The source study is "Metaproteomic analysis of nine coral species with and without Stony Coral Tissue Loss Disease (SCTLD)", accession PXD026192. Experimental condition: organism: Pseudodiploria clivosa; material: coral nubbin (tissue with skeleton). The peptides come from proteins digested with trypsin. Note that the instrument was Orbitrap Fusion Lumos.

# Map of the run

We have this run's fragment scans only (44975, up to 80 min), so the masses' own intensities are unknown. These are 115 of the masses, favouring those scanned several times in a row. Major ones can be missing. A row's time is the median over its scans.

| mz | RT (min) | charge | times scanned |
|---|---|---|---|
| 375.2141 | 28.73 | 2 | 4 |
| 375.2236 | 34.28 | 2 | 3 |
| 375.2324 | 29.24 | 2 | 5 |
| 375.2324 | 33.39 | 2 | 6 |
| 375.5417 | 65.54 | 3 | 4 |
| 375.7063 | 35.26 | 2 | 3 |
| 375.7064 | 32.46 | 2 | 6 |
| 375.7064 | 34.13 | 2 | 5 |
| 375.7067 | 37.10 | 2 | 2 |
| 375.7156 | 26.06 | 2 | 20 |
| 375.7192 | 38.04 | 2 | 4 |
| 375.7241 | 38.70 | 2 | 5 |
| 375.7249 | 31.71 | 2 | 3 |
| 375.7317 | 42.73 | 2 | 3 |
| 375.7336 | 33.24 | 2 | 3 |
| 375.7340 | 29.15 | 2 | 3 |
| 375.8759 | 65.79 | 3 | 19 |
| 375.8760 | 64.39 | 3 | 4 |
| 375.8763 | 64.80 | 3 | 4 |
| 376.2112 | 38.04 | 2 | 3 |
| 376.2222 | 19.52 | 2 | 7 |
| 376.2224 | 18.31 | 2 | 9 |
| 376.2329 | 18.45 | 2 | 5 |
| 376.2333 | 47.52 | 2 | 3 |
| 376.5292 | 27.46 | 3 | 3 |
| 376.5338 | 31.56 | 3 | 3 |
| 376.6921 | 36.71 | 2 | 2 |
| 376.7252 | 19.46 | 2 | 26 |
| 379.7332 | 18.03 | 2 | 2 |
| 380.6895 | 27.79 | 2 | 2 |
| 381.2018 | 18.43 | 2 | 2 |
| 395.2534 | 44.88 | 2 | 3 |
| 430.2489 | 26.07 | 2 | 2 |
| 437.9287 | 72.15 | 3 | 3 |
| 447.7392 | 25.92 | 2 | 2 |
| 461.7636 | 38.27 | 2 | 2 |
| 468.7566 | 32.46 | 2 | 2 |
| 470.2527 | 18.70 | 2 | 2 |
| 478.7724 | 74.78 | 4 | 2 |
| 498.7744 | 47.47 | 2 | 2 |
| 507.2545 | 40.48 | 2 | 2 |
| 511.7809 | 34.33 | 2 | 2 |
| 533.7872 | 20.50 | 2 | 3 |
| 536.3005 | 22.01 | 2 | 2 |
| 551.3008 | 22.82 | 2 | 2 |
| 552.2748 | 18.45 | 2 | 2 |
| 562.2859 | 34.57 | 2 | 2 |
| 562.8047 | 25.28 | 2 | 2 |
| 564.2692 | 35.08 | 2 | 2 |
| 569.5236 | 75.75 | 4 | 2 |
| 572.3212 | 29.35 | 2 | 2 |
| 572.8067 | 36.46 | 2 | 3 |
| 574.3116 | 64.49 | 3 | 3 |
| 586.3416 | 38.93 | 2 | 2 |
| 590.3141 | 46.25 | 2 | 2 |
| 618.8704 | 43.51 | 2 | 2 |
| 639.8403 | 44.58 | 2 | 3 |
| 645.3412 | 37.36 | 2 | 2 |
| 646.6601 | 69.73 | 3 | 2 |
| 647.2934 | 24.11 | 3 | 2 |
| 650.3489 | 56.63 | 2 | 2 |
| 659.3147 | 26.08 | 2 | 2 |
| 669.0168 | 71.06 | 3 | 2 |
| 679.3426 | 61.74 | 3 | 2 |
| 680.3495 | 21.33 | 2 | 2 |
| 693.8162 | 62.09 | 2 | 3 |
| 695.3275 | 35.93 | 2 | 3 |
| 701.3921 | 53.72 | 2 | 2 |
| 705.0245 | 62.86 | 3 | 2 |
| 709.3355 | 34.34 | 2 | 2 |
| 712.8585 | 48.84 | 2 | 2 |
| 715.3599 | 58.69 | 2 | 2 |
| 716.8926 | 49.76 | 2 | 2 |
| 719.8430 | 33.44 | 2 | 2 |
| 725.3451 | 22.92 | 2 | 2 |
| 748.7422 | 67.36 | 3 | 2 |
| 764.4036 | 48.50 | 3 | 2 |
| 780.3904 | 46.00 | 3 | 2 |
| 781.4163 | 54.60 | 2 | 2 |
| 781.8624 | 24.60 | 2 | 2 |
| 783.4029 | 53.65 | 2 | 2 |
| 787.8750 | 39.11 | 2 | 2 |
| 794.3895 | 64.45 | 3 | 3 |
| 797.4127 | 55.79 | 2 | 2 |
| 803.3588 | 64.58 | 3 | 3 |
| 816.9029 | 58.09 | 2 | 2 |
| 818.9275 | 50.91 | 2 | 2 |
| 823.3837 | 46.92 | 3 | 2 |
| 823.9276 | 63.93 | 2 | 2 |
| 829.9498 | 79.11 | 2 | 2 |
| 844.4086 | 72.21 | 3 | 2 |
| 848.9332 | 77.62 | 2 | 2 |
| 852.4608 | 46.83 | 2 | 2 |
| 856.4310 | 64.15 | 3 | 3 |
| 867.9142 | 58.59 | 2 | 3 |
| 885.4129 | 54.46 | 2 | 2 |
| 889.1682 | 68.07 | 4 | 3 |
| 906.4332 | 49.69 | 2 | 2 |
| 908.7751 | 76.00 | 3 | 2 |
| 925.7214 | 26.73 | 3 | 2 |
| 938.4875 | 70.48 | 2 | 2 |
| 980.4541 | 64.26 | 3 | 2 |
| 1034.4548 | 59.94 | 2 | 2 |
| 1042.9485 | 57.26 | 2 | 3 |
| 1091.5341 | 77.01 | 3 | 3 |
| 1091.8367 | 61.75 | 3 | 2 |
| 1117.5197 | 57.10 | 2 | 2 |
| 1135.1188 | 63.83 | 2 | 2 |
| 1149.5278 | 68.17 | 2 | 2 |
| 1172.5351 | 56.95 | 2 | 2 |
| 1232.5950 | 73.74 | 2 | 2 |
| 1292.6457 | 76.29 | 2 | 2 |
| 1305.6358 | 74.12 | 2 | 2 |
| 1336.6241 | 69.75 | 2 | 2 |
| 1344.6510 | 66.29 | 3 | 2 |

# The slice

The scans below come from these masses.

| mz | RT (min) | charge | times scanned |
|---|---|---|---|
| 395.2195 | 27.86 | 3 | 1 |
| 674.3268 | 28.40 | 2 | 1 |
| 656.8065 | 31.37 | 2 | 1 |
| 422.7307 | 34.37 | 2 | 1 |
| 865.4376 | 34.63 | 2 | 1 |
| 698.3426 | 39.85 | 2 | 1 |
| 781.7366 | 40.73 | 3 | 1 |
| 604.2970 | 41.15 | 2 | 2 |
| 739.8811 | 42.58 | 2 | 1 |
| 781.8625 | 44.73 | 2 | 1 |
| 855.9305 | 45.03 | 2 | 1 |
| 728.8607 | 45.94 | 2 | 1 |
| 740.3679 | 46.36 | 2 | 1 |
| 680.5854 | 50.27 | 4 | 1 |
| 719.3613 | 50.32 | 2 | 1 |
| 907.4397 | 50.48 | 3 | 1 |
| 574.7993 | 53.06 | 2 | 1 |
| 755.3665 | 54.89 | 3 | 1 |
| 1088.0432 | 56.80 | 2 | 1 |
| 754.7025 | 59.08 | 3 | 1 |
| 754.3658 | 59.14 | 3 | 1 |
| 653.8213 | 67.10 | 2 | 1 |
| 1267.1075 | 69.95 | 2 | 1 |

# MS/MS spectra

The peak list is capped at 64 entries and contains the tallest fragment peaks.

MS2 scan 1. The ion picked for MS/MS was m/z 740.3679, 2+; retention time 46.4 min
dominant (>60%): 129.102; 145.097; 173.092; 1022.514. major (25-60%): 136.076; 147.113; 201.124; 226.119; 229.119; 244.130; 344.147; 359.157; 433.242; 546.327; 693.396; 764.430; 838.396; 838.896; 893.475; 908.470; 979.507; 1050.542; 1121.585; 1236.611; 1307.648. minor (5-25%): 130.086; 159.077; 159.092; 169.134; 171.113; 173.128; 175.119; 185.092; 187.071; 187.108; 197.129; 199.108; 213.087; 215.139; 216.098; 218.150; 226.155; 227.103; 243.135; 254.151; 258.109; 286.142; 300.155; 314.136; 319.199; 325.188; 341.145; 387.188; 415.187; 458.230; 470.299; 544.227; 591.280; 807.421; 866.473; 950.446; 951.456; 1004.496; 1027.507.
What each peak is: 129.102 = y_1-H2O | 130.086 = y_1-NH3 | 145.097 = a_2 | 147.113 = y_1 | 159.077 = int. AN[+0.9840]-CO | 173.092 = b_2 | 187.071 = int. AN[+0.9840] | 201.124 = y_2-NH3 | 216.098 = int. NT | 218.150 = y_2 | 226.119 = b_3-H2O | 229.119 = int. VE | 244.130 = b_3 | 258.109 = int. AAN[+0.9840] | 286.142 = int. AN[+0.9840]V | 319.199 = y_3 | 341.145 = b_4-H2O | 344.147 = int. N[+0.9840]VE | 359.157 = b_4 | 433.242 = y_4 | 458.230 = b_5 | 546.327 = y_5 | 693.396 = y_6 | 764.430 = y_7 | 893.475 = y_8 | 1004.496 = y_9-H2O | 1022.514 = y_9 | 1121.585 = y_10 | 1236.611 = y_11 | 1307.648 = y_12
Peptide call: TAAN[+0.9840]VEEAFINTAK (prob. 99%)

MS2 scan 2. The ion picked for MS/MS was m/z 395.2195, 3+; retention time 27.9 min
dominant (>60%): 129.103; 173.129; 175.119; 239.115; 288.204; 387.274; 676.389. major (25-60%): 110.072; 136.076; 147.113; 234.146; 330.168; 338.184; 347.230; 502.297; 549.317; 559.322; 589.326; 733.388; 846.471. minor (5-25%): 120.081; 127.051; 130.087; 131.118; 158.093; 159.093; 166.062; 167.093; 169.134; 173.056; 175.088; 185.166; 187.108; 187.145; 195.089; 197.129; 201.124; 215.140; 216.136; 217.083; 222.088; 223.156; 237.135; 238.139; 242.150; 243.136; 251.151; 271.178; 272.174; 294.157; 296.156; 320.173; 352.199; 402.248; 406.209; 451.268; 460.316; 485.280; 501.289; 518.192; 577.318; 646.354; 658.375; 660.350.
What each peak is: 110.072 = imm. H | 158.093 = y_1-NH3 | 173.056 = int. GD | 173.129 = a_2 | 175.119 = y_1 | 201.124 = b_2 | 223.156 = int. HL-CO | 239.115 = int. TH | 251.151 = int. HL | 271.178 = y_2-NH3 | 288.204 = y_2 | 320.173 = b_3-H2O | 338.184 = b_3 | 352.199 = int. THL | 387.274 = y_3 | 451.268 = b_4 | 502.297 = y_4 | 559.322 = y_5 | 646.354 = y_6 | 733.388 = y_7 | 846.471 = y_8
Peptide call: VTHLSSGDVLR (prob. 99%)

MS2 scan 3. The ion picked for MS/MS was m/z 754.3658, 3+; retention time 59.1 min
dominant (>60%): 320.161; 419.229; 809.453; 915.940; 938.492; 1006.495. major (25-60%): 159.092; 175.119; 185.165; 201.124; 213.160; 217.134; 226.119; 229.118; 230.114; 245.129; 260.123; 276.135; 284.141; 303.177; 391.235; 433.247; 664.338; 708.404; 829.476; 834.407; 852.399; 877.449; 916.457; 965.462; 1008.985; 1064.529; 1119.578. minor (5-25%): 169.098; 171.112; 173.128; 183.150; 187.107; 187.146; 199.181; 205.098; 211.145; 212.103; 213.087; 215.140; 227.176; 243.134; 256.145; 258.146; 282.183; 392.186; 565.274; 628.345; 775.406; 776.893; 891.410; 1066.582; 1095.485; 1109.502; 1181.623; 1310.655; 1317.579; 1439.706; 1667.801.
What each peak is: 159.092 = imm. W | 175.119 = y_1 | 217.134 = a_2 | 245.129 = b_2 | 258.146 = int. GTV | 260.123 = int. TGT | 708.404 = y_6 | 776.893 = y_13++ | 809.453 = y_7 | 834.407 = y_14++ | 915.940 = y_15++ | 938.492 = y_8 | 1008.985 = y_16++ | 1066.582 = y_9 | 1181.623 = y_10 | 1310.655 = y_11 | 1439.706 = y_12 | 1667.801 = y_14
Peptide call: FPWYDLEEDKETGTVLYR (prob. 99%)

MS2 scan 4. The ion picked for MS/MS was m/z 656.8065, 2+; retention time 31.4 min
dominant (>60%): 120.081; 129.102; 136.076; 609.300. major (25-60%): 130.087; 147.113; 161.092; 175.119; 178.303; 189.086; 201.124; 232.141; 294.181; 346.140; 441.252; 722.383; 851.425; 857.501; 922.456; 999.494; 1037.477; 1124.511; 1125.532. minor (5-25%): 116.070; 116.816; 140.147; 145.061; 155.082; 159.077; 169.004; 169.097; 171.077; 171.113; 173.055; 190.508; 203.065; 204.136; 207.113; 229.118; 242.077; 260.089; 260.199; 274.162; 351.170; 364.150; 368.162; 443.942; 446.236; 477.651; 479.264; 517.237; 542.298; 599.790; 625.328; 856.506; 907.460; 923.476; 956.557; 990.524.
What each peak is: 136.076 = imm. Y | 161.092 = a_2 | 171.077 = b_2-H2O | 175.119 = y_1 | 189.086 = b_2 | 232.141 = y_2 | 446.236 = y_4 | 609.300 = y_5 | 722.383 = y_6 | 851.425 = y_7 | 922.456 = y_8 | 1037.477 = y_9 | 1124.511 = y_10
Peptide call: TSSDAEIYVDGR (prob. 99%)

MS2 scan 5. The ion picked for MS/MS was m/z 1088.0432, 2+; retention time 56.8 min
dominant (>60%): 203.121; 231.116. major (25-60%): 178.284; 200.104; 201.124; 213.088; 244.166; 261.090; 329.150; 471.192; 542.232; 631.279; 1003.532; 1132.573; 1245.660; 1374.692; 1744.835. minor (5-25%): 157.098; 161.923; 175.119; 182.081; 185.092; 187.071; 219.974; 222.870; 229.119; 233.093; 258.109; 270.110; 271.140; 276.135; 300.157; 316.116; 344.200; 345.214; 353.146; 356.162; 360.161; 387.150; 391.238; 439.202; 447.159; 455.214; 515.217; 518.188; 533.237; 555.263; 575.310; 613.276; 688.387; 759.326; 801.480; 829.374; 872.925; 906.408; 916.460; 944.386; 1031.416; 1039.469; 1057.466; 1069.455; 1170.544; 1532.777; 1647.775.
What each peak is: 203.121 = a_2 | 231.116 = b_2 | 244.166 = y_2 | 270.110 = int. PDG | 344.200 = b_3 | 872.925 = y_16++ | 916.460 = y_17++ | 1003.532 = y_9 | 1132.573 = y_10 | 1245.660 = y_11 | 1374.692 = y_12 | 1532.777 = y_14 | 1647.775 = y_15 | 1744.835 = y_16
Peptide call: MVISPDGTELESEIIETSPK (prob. 98%)

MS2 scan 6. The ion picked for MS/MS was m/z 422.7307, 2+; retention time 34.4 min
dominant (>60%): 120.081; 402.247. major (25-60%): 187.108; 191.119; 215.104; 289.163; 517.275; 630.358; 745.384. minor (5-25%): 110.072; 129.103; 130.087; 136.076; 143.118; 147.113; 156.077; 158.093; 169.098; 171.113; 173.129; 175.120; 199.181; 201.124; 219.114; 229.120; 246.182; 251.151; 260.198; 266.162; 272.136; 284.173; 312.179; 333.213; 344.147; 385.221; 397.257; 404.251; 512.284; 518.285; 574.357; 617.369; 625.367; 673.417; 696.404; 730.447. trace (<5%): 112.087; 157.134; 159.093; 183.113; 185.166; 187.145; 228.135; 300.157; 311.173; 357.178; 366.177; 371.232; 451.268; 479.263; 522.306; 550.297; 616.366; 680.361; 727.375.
What each peak is: 112.087 = imm. R-NH3 | 143.118 = int. IG-CO | 158.093 = y_1-NH3 | 171.113 = int. IG | 175.120 = y_1 | 187.108 = a_2 | 201.124 = int. DL-CO | 215.104 = b_2 | 228.135 = int. IGG | 229.120 = int. DL | 272.136 = y_3-NH3 | 289.163 = y_3 | 344.147 = int. DLD | 385.221 = y_4-NH3 | 402.247 = y_4 | 517.275 = y_5 | 630.358 = y_6 | 727.375 = y_7-H2O | 745.384 = y_7
Peptide call: VDLDIGGR (prob. 99%)

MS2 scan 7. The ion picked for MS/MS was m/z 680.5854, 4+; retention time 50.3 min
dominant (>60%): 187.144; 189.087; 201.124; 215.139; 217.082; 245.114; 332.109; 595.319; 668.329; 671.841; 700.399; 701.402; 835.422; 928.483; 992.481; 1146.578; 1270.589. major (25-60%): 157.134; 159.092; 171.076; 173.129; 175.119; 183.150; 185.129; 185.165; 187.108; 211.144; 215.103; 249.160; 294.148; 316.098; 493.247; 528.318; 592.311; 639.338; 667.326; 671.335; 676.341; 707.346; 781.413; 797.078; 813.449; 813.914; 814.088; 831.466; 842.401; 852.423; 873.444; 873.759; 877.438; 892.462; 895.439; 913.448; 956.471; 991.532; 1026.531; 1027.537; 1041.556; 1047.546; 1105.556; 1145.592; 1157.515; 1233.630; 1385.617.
What each peak is: 189.087 = a_2 | 217.082 = b_2 | 294.148 = y_2 | 332.109 = b_3 | 493.247 = y_4 | 528.318 = y_5-CH4SO | 592.311 = y_5 | 707.346 = y_6 | 813.449 = y_8-CH4SO | 877.438 = y_8 | 992.481 = y_9 | 1041.556 = y_10-CH4SO | 1105.556 = y_10 | 1233.630 = y_11
Peptide call: TDDEAVQREEEAIKLDGLN[+0.9840]VAQM[+15.9949]K (prob. 90%)

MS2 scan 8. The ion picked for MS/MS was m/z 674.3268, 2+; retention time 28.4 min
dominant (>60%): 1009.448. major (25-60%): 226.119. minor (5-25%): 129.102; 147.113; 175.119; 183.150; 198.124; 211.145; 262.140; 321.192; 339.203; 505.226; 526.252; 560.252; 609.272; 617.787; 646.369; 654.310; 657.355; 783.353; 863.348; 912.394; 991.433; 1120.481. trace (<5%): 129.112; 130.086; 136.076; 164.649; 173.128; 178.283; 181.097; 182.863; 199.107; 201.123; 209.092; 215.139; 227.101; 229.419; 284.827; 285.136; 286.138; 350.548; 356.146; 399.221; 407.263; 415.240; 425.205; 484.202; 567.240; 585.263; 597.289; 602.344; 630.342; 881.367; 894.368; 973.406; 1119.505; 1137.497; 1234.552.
What each peak is: 129.102 = y_1-H2O | 130.086 = y_1-NH3 | 136.076 = imm. Y | 147.113 = y_1 | 183.150 = a_2 | 198.124 = int. PQ-CO | 199.107 = int. PE-CO | 209.092 = int. PE-H2O | 211.145 = b_2 | 226.119 = int. PQ | 227.101 = int. PE | 262.140 = y_2 | 321.192 = b_3-H2O | 339.203 = b_3 | 356.146 = int. PEE | 425.205 = y_3 | 484.202 = int. QPEE | 505.226 = y_9++ | 526.252 = y_4 | 560.252 = y_10-H2O++ | 597.289 = y_5 | 609.272 = y_11-NH3++ | 617.787 = y_11++ | 654.310 = y_6 | 783.353 = y_7 | 912.394 = y_8 | 991.433 = y_9-H2O | 1009.448 = y_9 | 1119.505 = y_10-H2O | 1120.481 = y_10-NH3 | 1137.497 = y_10 | 1234.552 = y_11
Peptide call: IPQPEEGATYDK (prob. 99%)

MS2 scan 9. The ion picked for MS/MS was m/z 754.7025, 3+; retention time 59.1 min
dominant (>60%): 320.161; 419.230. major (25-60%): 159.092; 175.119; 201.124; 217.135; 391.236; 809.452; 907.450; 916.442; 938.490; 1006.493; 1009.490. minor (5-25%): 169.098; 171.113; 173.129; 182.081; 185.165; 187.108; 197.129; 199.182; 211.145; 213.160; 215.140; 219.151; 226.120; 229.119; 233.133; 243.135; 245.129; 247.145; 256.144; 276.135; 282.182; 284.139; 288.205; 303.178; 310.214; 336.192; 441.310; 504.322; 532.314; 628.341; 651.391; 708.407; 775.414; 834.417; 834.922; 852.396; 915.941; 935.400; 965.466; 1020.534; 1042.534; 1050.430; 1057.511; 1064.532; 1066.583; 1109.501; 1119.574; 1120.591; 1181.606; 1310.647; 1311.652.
What each peak is: 159.092 = imm. W | 175.119 = y_1 | 217.135 = a_2 | 245.129 = b_2 | 651.391 = y_5 | 708.407 = y_6 | 809.452 = y_7 | 834.417 = y_14++ | 834.922 = y_14++ 13C | 915.941 = y_15++ | 916.442 = y_15++ 13C | 938.490 = y_8 | 1057.511 = y_17++ | 1066.583 = y_9 | 1181.606 = y_10 | 1310.647 = y_11 | 1311.652 = y_11 13C
Peptide call: FPWYDLEEDKETGTVLYR at M+1 (prob. 99%)

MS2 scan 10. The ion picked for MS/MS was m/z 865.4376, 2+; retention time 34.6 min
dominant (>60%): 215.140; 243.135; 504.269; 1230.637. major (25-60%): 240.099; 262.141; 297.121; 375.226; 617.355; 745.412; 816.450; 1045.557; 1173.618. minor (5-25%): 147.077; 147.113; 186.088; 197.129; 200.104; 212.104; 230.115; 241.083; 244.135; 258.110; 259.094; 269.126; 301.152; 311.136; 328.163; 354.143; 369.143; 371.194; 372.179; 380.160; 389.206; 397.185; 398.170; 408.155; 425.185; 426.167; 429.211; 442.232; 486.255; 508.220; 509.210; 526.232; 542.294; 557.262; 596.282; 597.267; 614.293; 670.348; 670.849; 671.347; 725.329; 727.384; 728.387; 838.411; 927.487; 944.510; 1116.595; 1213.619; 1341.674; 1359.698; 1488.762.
What each peak is: 147.113 = y_1 | 186.088 = int. QG | 200.104 = int. QA | 212.104 = int. TQ-H2O | 215.140 = a_2 | 230.115 = int. TQ | 240.099 = int. EQ-H2O | 241.083 = int. EE-H2O | 243.135 = b_2 | 258.110 = int. EQ | 259.094 = int. EE | 262.141 = y_2 | 301.152 = int. ATQ | 328.163 = int. QAQ | 371.194 = int. QIE | 372.179 = b_3 | 375.226 = y_3 | 429.211 = int. TQAQ | 442.232 = int. AQIE | 486.255 = y_4-H2O | 504.269 = y_4 | 557.262 = b_5 | 617.355 = y_5 | 670.849 = y_13-H2O++ | 728.387 = y_6-NH3 | 745.412 = y_6 | 816.450 = y_7 | 927.487 = y_8-NH3 | 944.510 = y_8 | 1045.557 = y_9 | 1116.595 = y_10 | 1173.618 = y_11 | 1213.619 = y_12-NH3 | 1230.637 = y_12 | 1341.674 = y_13-NH3
Peptide call: LEEQGGATQAQIELN[+0.9840]K (prob. 99%)

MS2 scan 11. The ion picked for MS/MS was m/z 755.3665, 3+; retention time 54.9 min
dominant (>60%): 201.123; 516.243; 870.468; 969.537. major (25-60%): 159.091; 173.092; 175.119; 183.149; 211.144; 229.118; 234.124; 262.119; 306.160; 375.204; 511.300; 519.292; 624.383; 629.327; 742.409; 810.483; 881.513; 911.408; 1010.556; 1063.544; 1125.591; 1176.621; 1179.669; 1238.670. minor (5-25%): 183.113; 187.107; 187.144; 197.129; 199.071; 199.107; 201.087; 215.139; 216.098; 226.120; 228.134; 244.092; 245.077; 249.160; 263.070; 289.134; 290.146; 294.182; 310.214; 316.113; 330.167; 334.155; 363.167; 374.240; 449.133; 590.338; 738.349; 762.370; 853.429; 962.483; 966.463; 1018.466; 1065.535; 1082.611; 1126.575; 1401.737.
What each peak is: 173.092 = a_2 | 201.087 = b_2 | 316.113 = b_3 | 330.167 = int. N[+0.9840]LT | 374.240 = y_3 | 449.133 = int. DM[+15.9949]AN[+0.9840] | 511.300 = y_4 | 624.383 = y_5 | 810.483 = y_7 | 881.513 = y_8 | 1010.556 = y_9 | 1125.591 = y_10 | 1238.670 = y_11 | 1401.737 = y_12
Peptide call: AEDM[+15.9949]AN[+0.9840]LTYLN[+0.9840]EASVLHNLK (prob. 80%) or AEDM[+15.9949]ANLTYLN[+0.9840]EASVLHNLK at M+1 (prob. 15%)
Deamidation and a 13C precursor both add about 1 Da.

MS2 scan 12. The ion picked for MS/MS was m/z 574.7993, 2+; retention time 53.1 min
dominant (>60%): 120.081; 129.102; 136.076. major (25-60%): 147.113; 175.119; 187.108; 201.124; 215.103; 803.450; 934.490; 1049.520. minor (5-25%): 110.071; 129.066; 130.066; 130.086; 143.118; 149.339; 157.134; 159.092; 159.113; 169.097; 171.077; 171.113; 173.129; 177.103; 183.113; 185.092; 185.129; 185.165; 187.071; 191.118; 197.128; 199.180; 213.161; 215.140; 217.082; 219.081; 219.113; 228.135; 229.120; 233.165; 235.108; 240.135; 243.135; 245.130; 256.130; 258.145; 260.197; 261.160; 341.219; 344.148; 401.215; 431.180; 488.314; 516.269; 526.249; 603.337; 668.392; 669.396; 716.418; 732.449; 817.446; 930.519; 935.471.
What each peak is: 129.102 = y_1-H2O | 130.086 = y_1-NH3 | 147.113 = y_1 | 187.108 = a_2 | 215.103 = b_2 | 260.197 = y_2 | 344.148 = int. LDD | 431.180 = int. SLDD | 488.314 = y_4 | 603.337 = y_5 | 716.418 = y_6 | 803.450 = y_7 | 934.490 = y_8 | 1049.520 = y_9
Peptide call: VDMSLDDIIK (prob. 99%)

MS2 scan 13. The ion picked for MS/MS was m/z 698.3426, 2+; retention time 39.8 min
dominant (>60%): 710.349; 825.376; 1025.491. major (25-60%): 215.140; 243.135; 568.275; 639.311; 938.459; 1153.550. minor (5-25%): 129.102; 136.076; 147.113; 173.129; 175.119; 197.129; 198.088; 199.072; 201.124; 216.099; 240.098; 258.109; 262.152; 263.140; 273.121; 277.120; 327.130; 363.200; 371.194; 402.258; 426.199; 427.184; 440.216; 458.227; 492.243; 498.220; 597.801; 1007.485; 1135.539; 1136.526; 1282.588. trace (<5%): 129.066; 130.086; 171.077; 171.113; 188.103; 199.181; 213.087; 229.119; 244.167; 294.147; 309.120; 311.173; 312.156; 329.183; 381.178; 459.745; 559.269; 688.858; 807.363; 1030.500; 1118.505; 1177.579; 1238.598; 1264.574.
What each peak is: 173.129 = int. SL-CO | 175.119 = y_1 | 188.103 = int. QS-CO | 198.088 = int. QS-H2O | 201.124 = int. SL | 215.140 = a_2 | 216.099 = int. QS | 229.119 = int. LD | 240.098 = int. EQ-H2O | 243.135 = b_2 | 258.109 = int. EQ | 262.152 = y_2 | 277.120 = int. FE | 311.173 = int. QSL-H2O | 329.183 = int. QSL | 363.200 = y_3 | 371.194 = b_3 | 440.216 = b_4-H2O | 458.227 = b_4 | 492.243 = y_4 | 568.275 = y_10-H2O++ | 639.311 = y_5 | 710.349 = y_6 | 807.363 = y_7-H2O | 825.376 = y_7 | 938.459 = y_8 | 1007.485 = y_9-H2O | 1025.491 = y_9 | 1135.539 = y_10-H2O | 1136.526 = y_10-NH3 | 1153.550 = y_10 | 1264.574 = y_11-H2O | 1282.588 = y_11
Peptide call: LEQSLDAFETSR (prob. 99%)

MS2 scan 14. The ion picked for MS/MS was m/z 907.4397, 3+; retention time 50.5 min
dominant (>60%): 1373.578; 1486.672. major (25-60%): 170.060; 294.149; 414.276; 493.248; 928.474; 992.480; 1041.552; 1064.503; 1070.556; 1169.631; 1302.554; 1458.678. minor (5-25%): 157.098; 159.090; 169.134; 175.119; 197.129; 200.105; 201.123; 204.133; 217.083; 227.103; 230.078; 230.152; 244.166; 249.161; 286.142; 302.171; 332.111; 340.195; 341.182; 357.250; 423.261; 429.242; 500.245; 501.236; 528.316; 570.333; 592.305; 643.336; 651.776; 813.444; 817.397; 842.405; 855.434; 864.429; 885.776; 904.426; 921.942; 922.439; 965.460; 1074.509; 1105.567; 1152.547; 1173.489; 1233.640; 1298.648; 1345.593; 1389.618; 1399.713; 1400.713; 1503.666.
What each peak is: 217.083 = b_2 | 230.152 = y_2-CH4SO | 286.142 = int. LDG | 294.149 = y_2 | 332.111 = b_3 | 493.248 = y_4 | 528.316 = y_5-CH4SO | 592.305 = y_5 | 651.776 = b_11++ | 813.444 = y_8-CH4SO | 855.434 = b_15-H2O++ | 864.429 = b_15++ | 885.776 = precursor-CH4SO+++ | 921.942 = b_16++ | 922.439 = b_16++ 13C | 928.474 = y_9-CH4SO | 992.480 = y_9 | 1064.503 = b_19++ | 1105.567 = y_10 | 1173.489 = b_10 | 1233.640 = y_11 | 1302.554 = b_11 | 1345.593 = a_12 | 1373.578 = b_12 | 1458.678 = a_13 | 1486.672 = b_13
Peptide call: TDDEAVQREEEAIKLDGLN[+0.9840]VAQM[+15.9949]K at M+1 (prob. 85%) or anything else (prob. 15%)

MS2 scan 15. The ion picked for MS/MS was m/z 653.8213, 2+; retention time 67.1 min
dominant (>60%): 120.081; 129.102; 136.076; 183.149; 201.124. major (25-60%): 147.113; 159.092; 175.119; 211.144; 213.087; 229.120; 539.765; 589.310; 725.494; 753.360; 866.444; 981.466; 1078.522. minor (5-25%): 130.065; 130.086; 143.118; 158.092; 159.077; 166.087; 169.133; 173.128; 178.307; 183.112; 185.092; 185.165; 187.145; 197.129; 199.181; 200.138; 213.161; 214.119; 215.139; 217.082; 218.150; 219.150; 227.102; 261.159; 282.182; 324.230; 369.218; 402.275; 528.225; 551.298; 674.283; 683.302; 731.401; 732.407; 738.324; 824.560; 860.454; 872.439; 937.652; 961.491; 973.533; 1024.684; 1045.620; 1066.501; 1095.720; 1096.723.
What each peak is: 120.081 = imm. F | 129.102 = y_1-H2O | 130.086 = y_1-NH3 | 147.113 = y_1 | 159.092 = imm. W | 200.138 = y_2-H2O | 201.124 = a_2 | 218.150 = y_2 | 229.120 = b_2 | 539.765 = y_9++ | 551.298 = y_4 | 738.324 = b_7-H2O | 753.360 = y_6 | 866.444 = y_7 | 981.466 = y_8 | 1078.522 = y_9
Peptide call: DLPDISDWFAK (prob. 99%)

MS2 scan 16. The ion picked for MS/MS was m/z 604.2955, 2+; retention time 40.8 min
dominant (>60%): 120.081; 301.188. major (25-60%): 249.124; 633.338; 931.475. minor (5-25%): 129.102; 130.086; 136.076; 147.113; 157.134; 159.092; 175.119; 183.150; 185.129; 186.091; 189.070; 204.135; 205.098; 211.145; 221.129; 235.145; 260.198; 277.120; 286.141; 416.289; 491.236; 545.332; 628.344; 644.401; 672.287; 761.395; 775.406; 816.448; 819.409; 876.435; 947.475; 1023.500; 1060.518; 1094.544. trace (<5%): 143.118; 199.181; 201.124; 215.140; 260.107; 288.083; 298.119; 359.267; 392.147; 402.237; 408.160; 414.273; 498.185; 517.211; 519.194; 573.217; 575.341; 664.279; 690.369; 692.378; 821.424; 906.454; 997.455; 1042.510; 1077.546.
What each peak is: 120.081 = imm. F | 129.102 = y_1-H2O | 130.086 = y_1-NH3 | 147.113 = y_1 | 249.124 = a_2 | 260.198 = y_2 | 277.120 = b_2 | 286.141 = int. VEG | 288.083 = int. DGD | 359.267 = y_3 | 392.147 = b_3 | 416.289 = y_4 | 545.332 = y_5 | 644.401 = y_6 | 816.448 = y_8 | 931.475 = y_9 | 1042.510 = y_10-H2O | 1060.518 = y_10
Peptide call: FEDGDVEGVLK (prob. 99%)
Probably mixed in: LAFGEDSEVIK (2+, m/z 604.32): 185.129 = b_2 | 575.341 = y_5 | 690.369 = y_6 | 819.409 = y_7 | 876.435 = y_8 | 1023.500 = y_9 | 1094.544 = y_10

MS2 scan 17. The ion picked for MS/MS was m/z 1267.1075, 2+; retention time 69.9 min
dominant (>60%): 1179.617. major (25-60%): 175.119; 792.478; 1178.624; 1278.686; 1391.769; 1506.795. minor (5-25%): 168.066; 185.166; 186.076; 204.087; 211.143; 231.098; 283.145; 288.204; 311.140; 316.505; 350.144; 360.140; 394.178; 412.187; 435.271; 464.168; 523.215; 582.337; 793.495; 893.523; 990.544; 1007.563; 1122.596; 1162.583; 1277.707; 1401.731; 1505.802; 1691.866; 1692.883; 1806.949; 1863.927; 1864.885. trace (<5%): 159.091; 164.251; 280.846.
What each peak is: 159.091 = imm. W | 175.119 = y_1 | 211.143 = int. PI | 231.098 = int. TE | 283.145 = a_2 | 288.204 = y_2 | 311.140 = b_2 | 360.140 = int. TEE | 394.178 = b_3-H2O | 412.187 = b_3 | 435.271 = y_3 | 523.215 = b_4-H2O | 582.337 = y_4 | 792.478 = y_6 | 893.523 = y_7 | 990.544 = y_8-NH3 | 1007.563 = y_8 | 1122.596 = y_9 | 1162.583 = y_10-NH3 | 1179.617 = y_10 | 1278.686 = y_11 | 1391.769 = y_12 | 1506.795 = y_13 | 1692.883 = y_14 | 1863.927 = y_16
Peptide call: FYTEEGNWDLVGN[+0.9840]NTPIFFIR (prob. 95%)

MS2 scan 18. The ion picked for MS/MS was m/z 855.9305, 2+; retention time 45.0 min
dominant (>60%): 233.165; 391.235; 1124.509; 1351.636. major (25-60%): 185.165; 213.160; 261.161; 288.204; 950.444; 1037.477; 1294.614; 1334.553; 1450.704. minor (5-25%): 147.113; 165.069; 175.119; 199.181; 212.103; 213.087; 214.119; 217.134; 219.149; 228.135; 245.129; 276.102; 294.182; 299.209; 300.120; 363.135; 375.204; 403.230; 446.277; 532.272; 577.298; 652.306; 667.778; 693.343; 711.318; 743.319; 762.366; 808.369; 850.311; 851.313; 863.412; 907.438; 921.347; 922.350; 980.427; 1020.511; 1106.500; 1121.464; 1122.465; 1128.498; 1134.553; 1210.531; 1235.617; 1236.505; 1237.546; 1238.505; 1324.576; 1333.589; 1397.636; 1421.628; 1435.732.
What each peak is: 147.113 = y_1 | 693.343 = y_7 | 808.369 = y_8 | 907.438 = y_9 | 1235.617 = y_12
Peptide call: MQTLTNLVDSATDTAK at M+2 (prob. 85%) or anything else (prob. 15%)

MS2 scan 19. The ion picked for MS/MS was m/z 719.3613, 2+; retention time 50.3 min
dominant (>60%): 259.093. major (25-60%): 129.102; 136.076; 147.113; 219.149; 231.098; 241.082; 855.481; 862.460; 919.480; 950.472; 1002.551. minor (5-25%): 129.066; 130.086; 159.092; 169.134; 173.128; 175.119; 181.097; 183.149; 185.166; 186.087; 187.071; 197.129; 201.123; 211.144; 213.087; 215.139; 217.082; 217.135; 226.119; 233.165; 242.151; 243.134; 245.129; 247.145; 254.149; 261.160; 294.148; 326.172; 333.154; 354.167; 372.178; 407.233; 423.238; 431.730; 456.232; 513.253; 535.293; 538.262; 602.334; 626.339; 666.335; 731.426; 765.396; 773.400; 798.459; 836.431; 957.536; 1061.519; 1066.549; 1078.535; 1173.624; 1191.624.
What each peak is: 129.102 = y_1-H2O | 130.086 = y_1-NH3 | 147.113 = y_1 | 231.098 = a_2 | 241.082 = b_2-H2O | 254.149 = int. GPV | 259.093 = b_2 | 294.148 = y_2 | 354.167 = b_3-H2O | 372.178 = b_3 | 407.233 = y_3 | 431.730 = y_7++ | 456.232 = int. PVMQ | 535.293 = y_4 | 602.334 = y_5-CH4SO | 666.335 = y_5 | 765.396 = y_6 | 798.459 = y_7-CH4SO | 855.481 = y_8-CH4SO | 862.460 = y_7 | 919.480 = y_8 | 1002.551 = y_9-CH4SO | 1066.549 = y_9
Peptide call: EEIFGPVMQIM[+15.9949]K (prob. 99%)

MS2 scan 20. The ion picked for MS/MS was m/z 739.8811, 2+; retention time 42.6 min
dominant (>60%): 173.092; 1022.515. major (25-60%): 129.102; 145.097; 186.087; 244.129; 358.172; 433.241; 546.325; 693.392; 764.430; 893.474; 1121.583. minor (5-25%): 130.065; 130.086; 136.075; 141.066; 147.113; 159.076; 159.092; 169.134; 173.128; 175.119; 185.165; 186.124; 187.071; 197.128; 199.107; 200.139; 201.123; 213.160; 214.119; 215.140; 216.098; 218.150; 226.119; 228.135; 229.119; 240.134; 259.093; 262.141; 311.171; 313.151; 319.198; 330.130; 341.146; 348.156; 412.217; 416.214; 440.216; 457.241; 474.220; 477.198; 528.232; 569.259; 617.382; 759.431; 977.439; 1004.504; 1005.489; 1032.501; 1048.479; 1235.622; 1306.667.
Relative to scan 1, the neutral mass is about 0.97 Da lighter. Recurring here: that scan's y_3, y_4, y_5, y_6, y_7, y_8, y_9 and y_10. Moved by the same mass: that scan's y_11 to 1235.622, y_12 to 1306.667.
What each peak is: 129.102 = y_1-H2O | 130.086 = y_1-NH3 | 145.097 = a_2 | 147.113 = y_1 | 173.092 = b_2 | 186.087 = int. AN | 186.124 = int. NV-CO | 200.139 = y_2-H2O | 201.123 = y_2-NH3 | 214.119 = int. NV | 216.098 = int. NT | 218.150 = y_2 | 226.119 = b_3-H2O | 228.135 = int. IN | 229.119 = int. VE | 244.129 = b_3 | 259.093 = int. EE | 319.198 = y_3 | 330.130 = int. EEA | 341.146 = b_4-NH3 | 348.156 = int. EAF | 358.172 = b_4 | 416.214 = y_4-NH3 | 433.241 = y_4 | 440.216 = b_5-NH3 | 457.241 = b_5 | 477.198 = int. EEAF | 546.325 = y_5 | 569.259 = b_6-NH3 | 693.392 = y_6 | 764.430 = y_7 | 893.474 = y_8 | 1004.504 = y_9-H2O | 1005.489 = y_9-NH3 | 1022.515 = y_9 | 1121.583 = y_10 | 1235.622 = y_11 | 1306.667 = y_12
Peptide call: TAANVEEAFINTAK (prob. 99%)

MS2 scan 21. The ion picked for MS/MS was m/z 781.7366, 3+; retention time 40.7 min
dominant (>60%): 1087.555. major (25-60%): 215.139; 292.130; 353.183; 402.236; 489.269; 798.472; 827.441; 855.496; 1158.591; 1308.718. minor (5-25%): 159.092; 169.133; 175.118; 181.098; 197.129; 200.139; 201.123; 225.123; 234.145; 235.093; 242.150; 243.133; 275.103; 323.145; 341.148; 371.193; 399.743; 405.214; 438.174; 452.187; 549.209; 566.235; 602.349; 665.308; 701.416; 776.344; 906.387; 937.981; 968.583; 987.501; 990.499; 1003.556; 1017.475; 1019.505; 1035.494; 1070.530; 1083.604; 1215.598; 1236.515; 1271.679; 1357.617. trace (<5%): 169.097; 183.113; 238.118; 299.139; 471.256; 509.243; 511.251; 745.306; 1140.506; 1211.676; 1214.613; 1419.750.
What each peak is: 225.123 = b_2-NH3 | 234.145 = y_2 | 242.150 = b_2 | 323.145 = int. GHQ | 341.148 = int. PGAD | 353.183 = b_3-NH3 | 399.743 = y_8++ | 402.236 = y_4 | 452.187 = int. EGHQ | 471.256 = y_5-H2O | 489.269 = y_5 | 509.243 = b_9-H2O++ | 511.251 = int. PGADLG | 602.349 = y_6 | 701.416 = y_7 | 798.472 = y_8 | 855.496 = y_9 | 937.981 = y_19++ | 968.583 = y_10 | 987.501 = y_20++ | 1017.475 = b_9-H2O | 1035.494 = b_9 | 1083.604 = y_11 | 1211.676 = y_13 | 1308.718 = y_14 | 1357.617 = b_13-H2O | 1419.750 = y_15-NH3
Peptide call: QLQVN[+0.9840]EGHQPGADLGPVISPASK (prob. 65%) or Q[+0.9840]LQVNEGHQPGADLGPVISPASK (prob. 25%)
Positional isomers that this scan does not fully resolve.

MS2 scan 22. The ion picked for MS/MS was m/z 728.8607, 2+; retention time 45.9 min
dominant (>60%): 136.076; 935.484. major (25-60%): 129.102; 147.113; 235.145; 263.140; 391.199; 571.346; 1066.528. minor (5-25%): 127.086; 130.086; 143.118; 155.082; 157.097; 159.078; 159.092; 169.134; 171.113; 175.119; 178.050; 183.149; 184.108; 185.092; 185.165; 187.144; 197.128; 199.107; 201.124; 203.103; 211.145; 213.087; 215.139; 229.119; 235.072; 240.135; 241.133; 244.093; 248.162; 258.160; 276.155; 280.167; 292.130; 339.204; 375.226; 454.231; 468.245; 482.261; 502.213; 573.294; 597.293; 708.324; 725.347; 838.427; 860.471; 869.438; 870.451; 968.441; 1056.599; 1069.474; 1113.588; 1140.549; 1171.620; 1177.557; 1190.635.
What each peak is: 129.102 = y_1-H2O | 130.086 = y_1-NH3 | 136.076 = imm. Y | 147.113 = y_1 | 183.149 = int. PL-CO | 211.145 = int. PL | 235.145 = a_2 | 244.093 = int. QD | 248.162 = y_2 | 263.140 = b_2 | 292.130 = int. YQ | 339.204 = int. PLQ | 391.199 = b_3 | 454.231 = int. PLQD | 468.245 = y_8++ | 482.261 = y_4 | 597.293 = y_5 | 708.324 = y_6-NH3 | 725.347 = y_6 | 838.427 = y_7 | 935.484 = y_8 | 1066.528 = y_9 | 1177.557 = y_10-NH3
Peptide call: VYQMPLQDFSTK (prob. 99%)

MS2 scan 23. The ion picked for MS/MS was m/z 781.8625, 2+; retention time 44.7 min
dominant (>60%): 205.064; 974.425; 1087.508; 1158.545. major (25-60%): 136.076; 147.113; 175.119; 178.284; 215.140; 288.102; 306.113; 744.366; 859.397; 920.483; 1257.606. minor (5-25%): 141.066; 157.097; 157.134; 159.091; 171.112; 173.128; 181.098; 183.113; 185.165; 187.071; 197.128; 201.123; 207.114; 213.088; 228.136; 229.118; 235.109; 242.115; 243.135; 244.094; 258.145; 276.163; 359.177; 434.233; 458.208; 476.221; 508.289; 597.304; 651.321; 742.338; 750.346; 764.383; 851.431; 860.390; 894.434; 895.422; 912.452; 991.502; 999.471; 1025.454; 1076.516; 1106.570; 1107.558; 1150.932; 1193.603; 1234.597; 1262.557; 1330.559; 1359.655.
What each peak is: 136.076 = imm. Y | 141.066 = b_2-CH4SO | 171.112 = int. VA | 173.128 = int. TV-CO | 175.119 = y_1 | 183.113 = int. TV-H2O | 201.123 = int. TV | 205.064 = b_2 | 229.118 = int. ID | 242.115 = b_3-CH4SO | 258.145 = int. GTV | 288.102 = b_3-H2O | 306.113 = b_3 | 434.233 = y_4 | 458.208 = b_5-H2O | 476.221 = b_5 | 597.304 = y_5 | 744.366 = y_6 | 859.397 = y_7 | 974.425 = y_8 | 1087.508 = y_9 | 1158.545 = y_10 | 1257.606 = y_11
Peptide call: M[+15.9949]GTVAIDDFYTGTR (prob. 99%)

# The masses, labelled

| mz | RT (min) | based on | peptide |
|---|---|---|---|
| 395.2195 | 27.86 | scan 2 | VTHLSSGDVLR |
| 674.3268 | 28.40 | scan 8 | IPQPEEGATYDK |
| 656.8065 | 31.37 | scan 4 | TSSDAEIYVDGR |
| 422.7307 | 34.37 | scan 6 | VDLDIGGR |
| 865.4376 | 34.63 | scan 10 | LEEQGGATQAQIELN[+0.9840]K |
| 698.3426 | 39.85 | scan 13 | LEQSLDAFETSR |
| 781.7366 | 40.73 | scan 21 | QLQVN[+0.9840]EGHQPGADLGPVISPASK (site uncertain) |
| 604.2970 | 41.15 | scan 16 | FEDGDVEGVLK |
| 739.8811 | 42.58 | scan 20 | TAANVEEAFINTAK |
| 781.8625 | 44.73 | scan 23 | M[+15.9949]GTVAIDDFYTGTR |
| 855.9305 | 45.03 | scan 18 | MQTLTNLVDSATDTAK at M+2 |
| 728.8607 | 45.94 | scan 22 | VYQMPLQDFSTK |
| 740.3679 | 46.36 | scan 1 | TAAN[+0.9840]VEEAFINTAK |
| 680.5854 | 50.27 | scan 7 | TDDEAVQREEEAIKLDGLN[+0.9840]VAQM[+15.9949]K |
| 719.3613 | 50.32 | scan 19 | EEIFGPVMQIM[+15.9949]K |
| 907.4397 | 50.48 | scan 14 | TDDEAVQREEEAIKLDGLN[+0.9840]VAQM[+15.9949]K at M+1 |
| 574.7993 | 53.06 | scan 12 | VDMSLDDIIK |
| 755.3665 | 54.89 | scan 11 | AEDM[+15.9949]AN[+0.9840]LTYLN[+0.9840]EASVLHNLK (uncertain) |
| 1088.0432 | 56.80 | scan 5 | MVISPDGTELESEIIETSPK |
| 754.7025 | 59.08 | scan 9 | FPWYDLEEDKETGTVLYR at M+1 |
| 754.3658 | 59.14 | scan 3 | FPWYDLEEDKETGTVLYR |
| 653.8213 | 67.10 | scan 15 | DLPDISDWFAK |
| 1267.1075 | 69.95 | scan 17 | FYTEEGNWDLVGN[+0.9840]NTPIFFIR |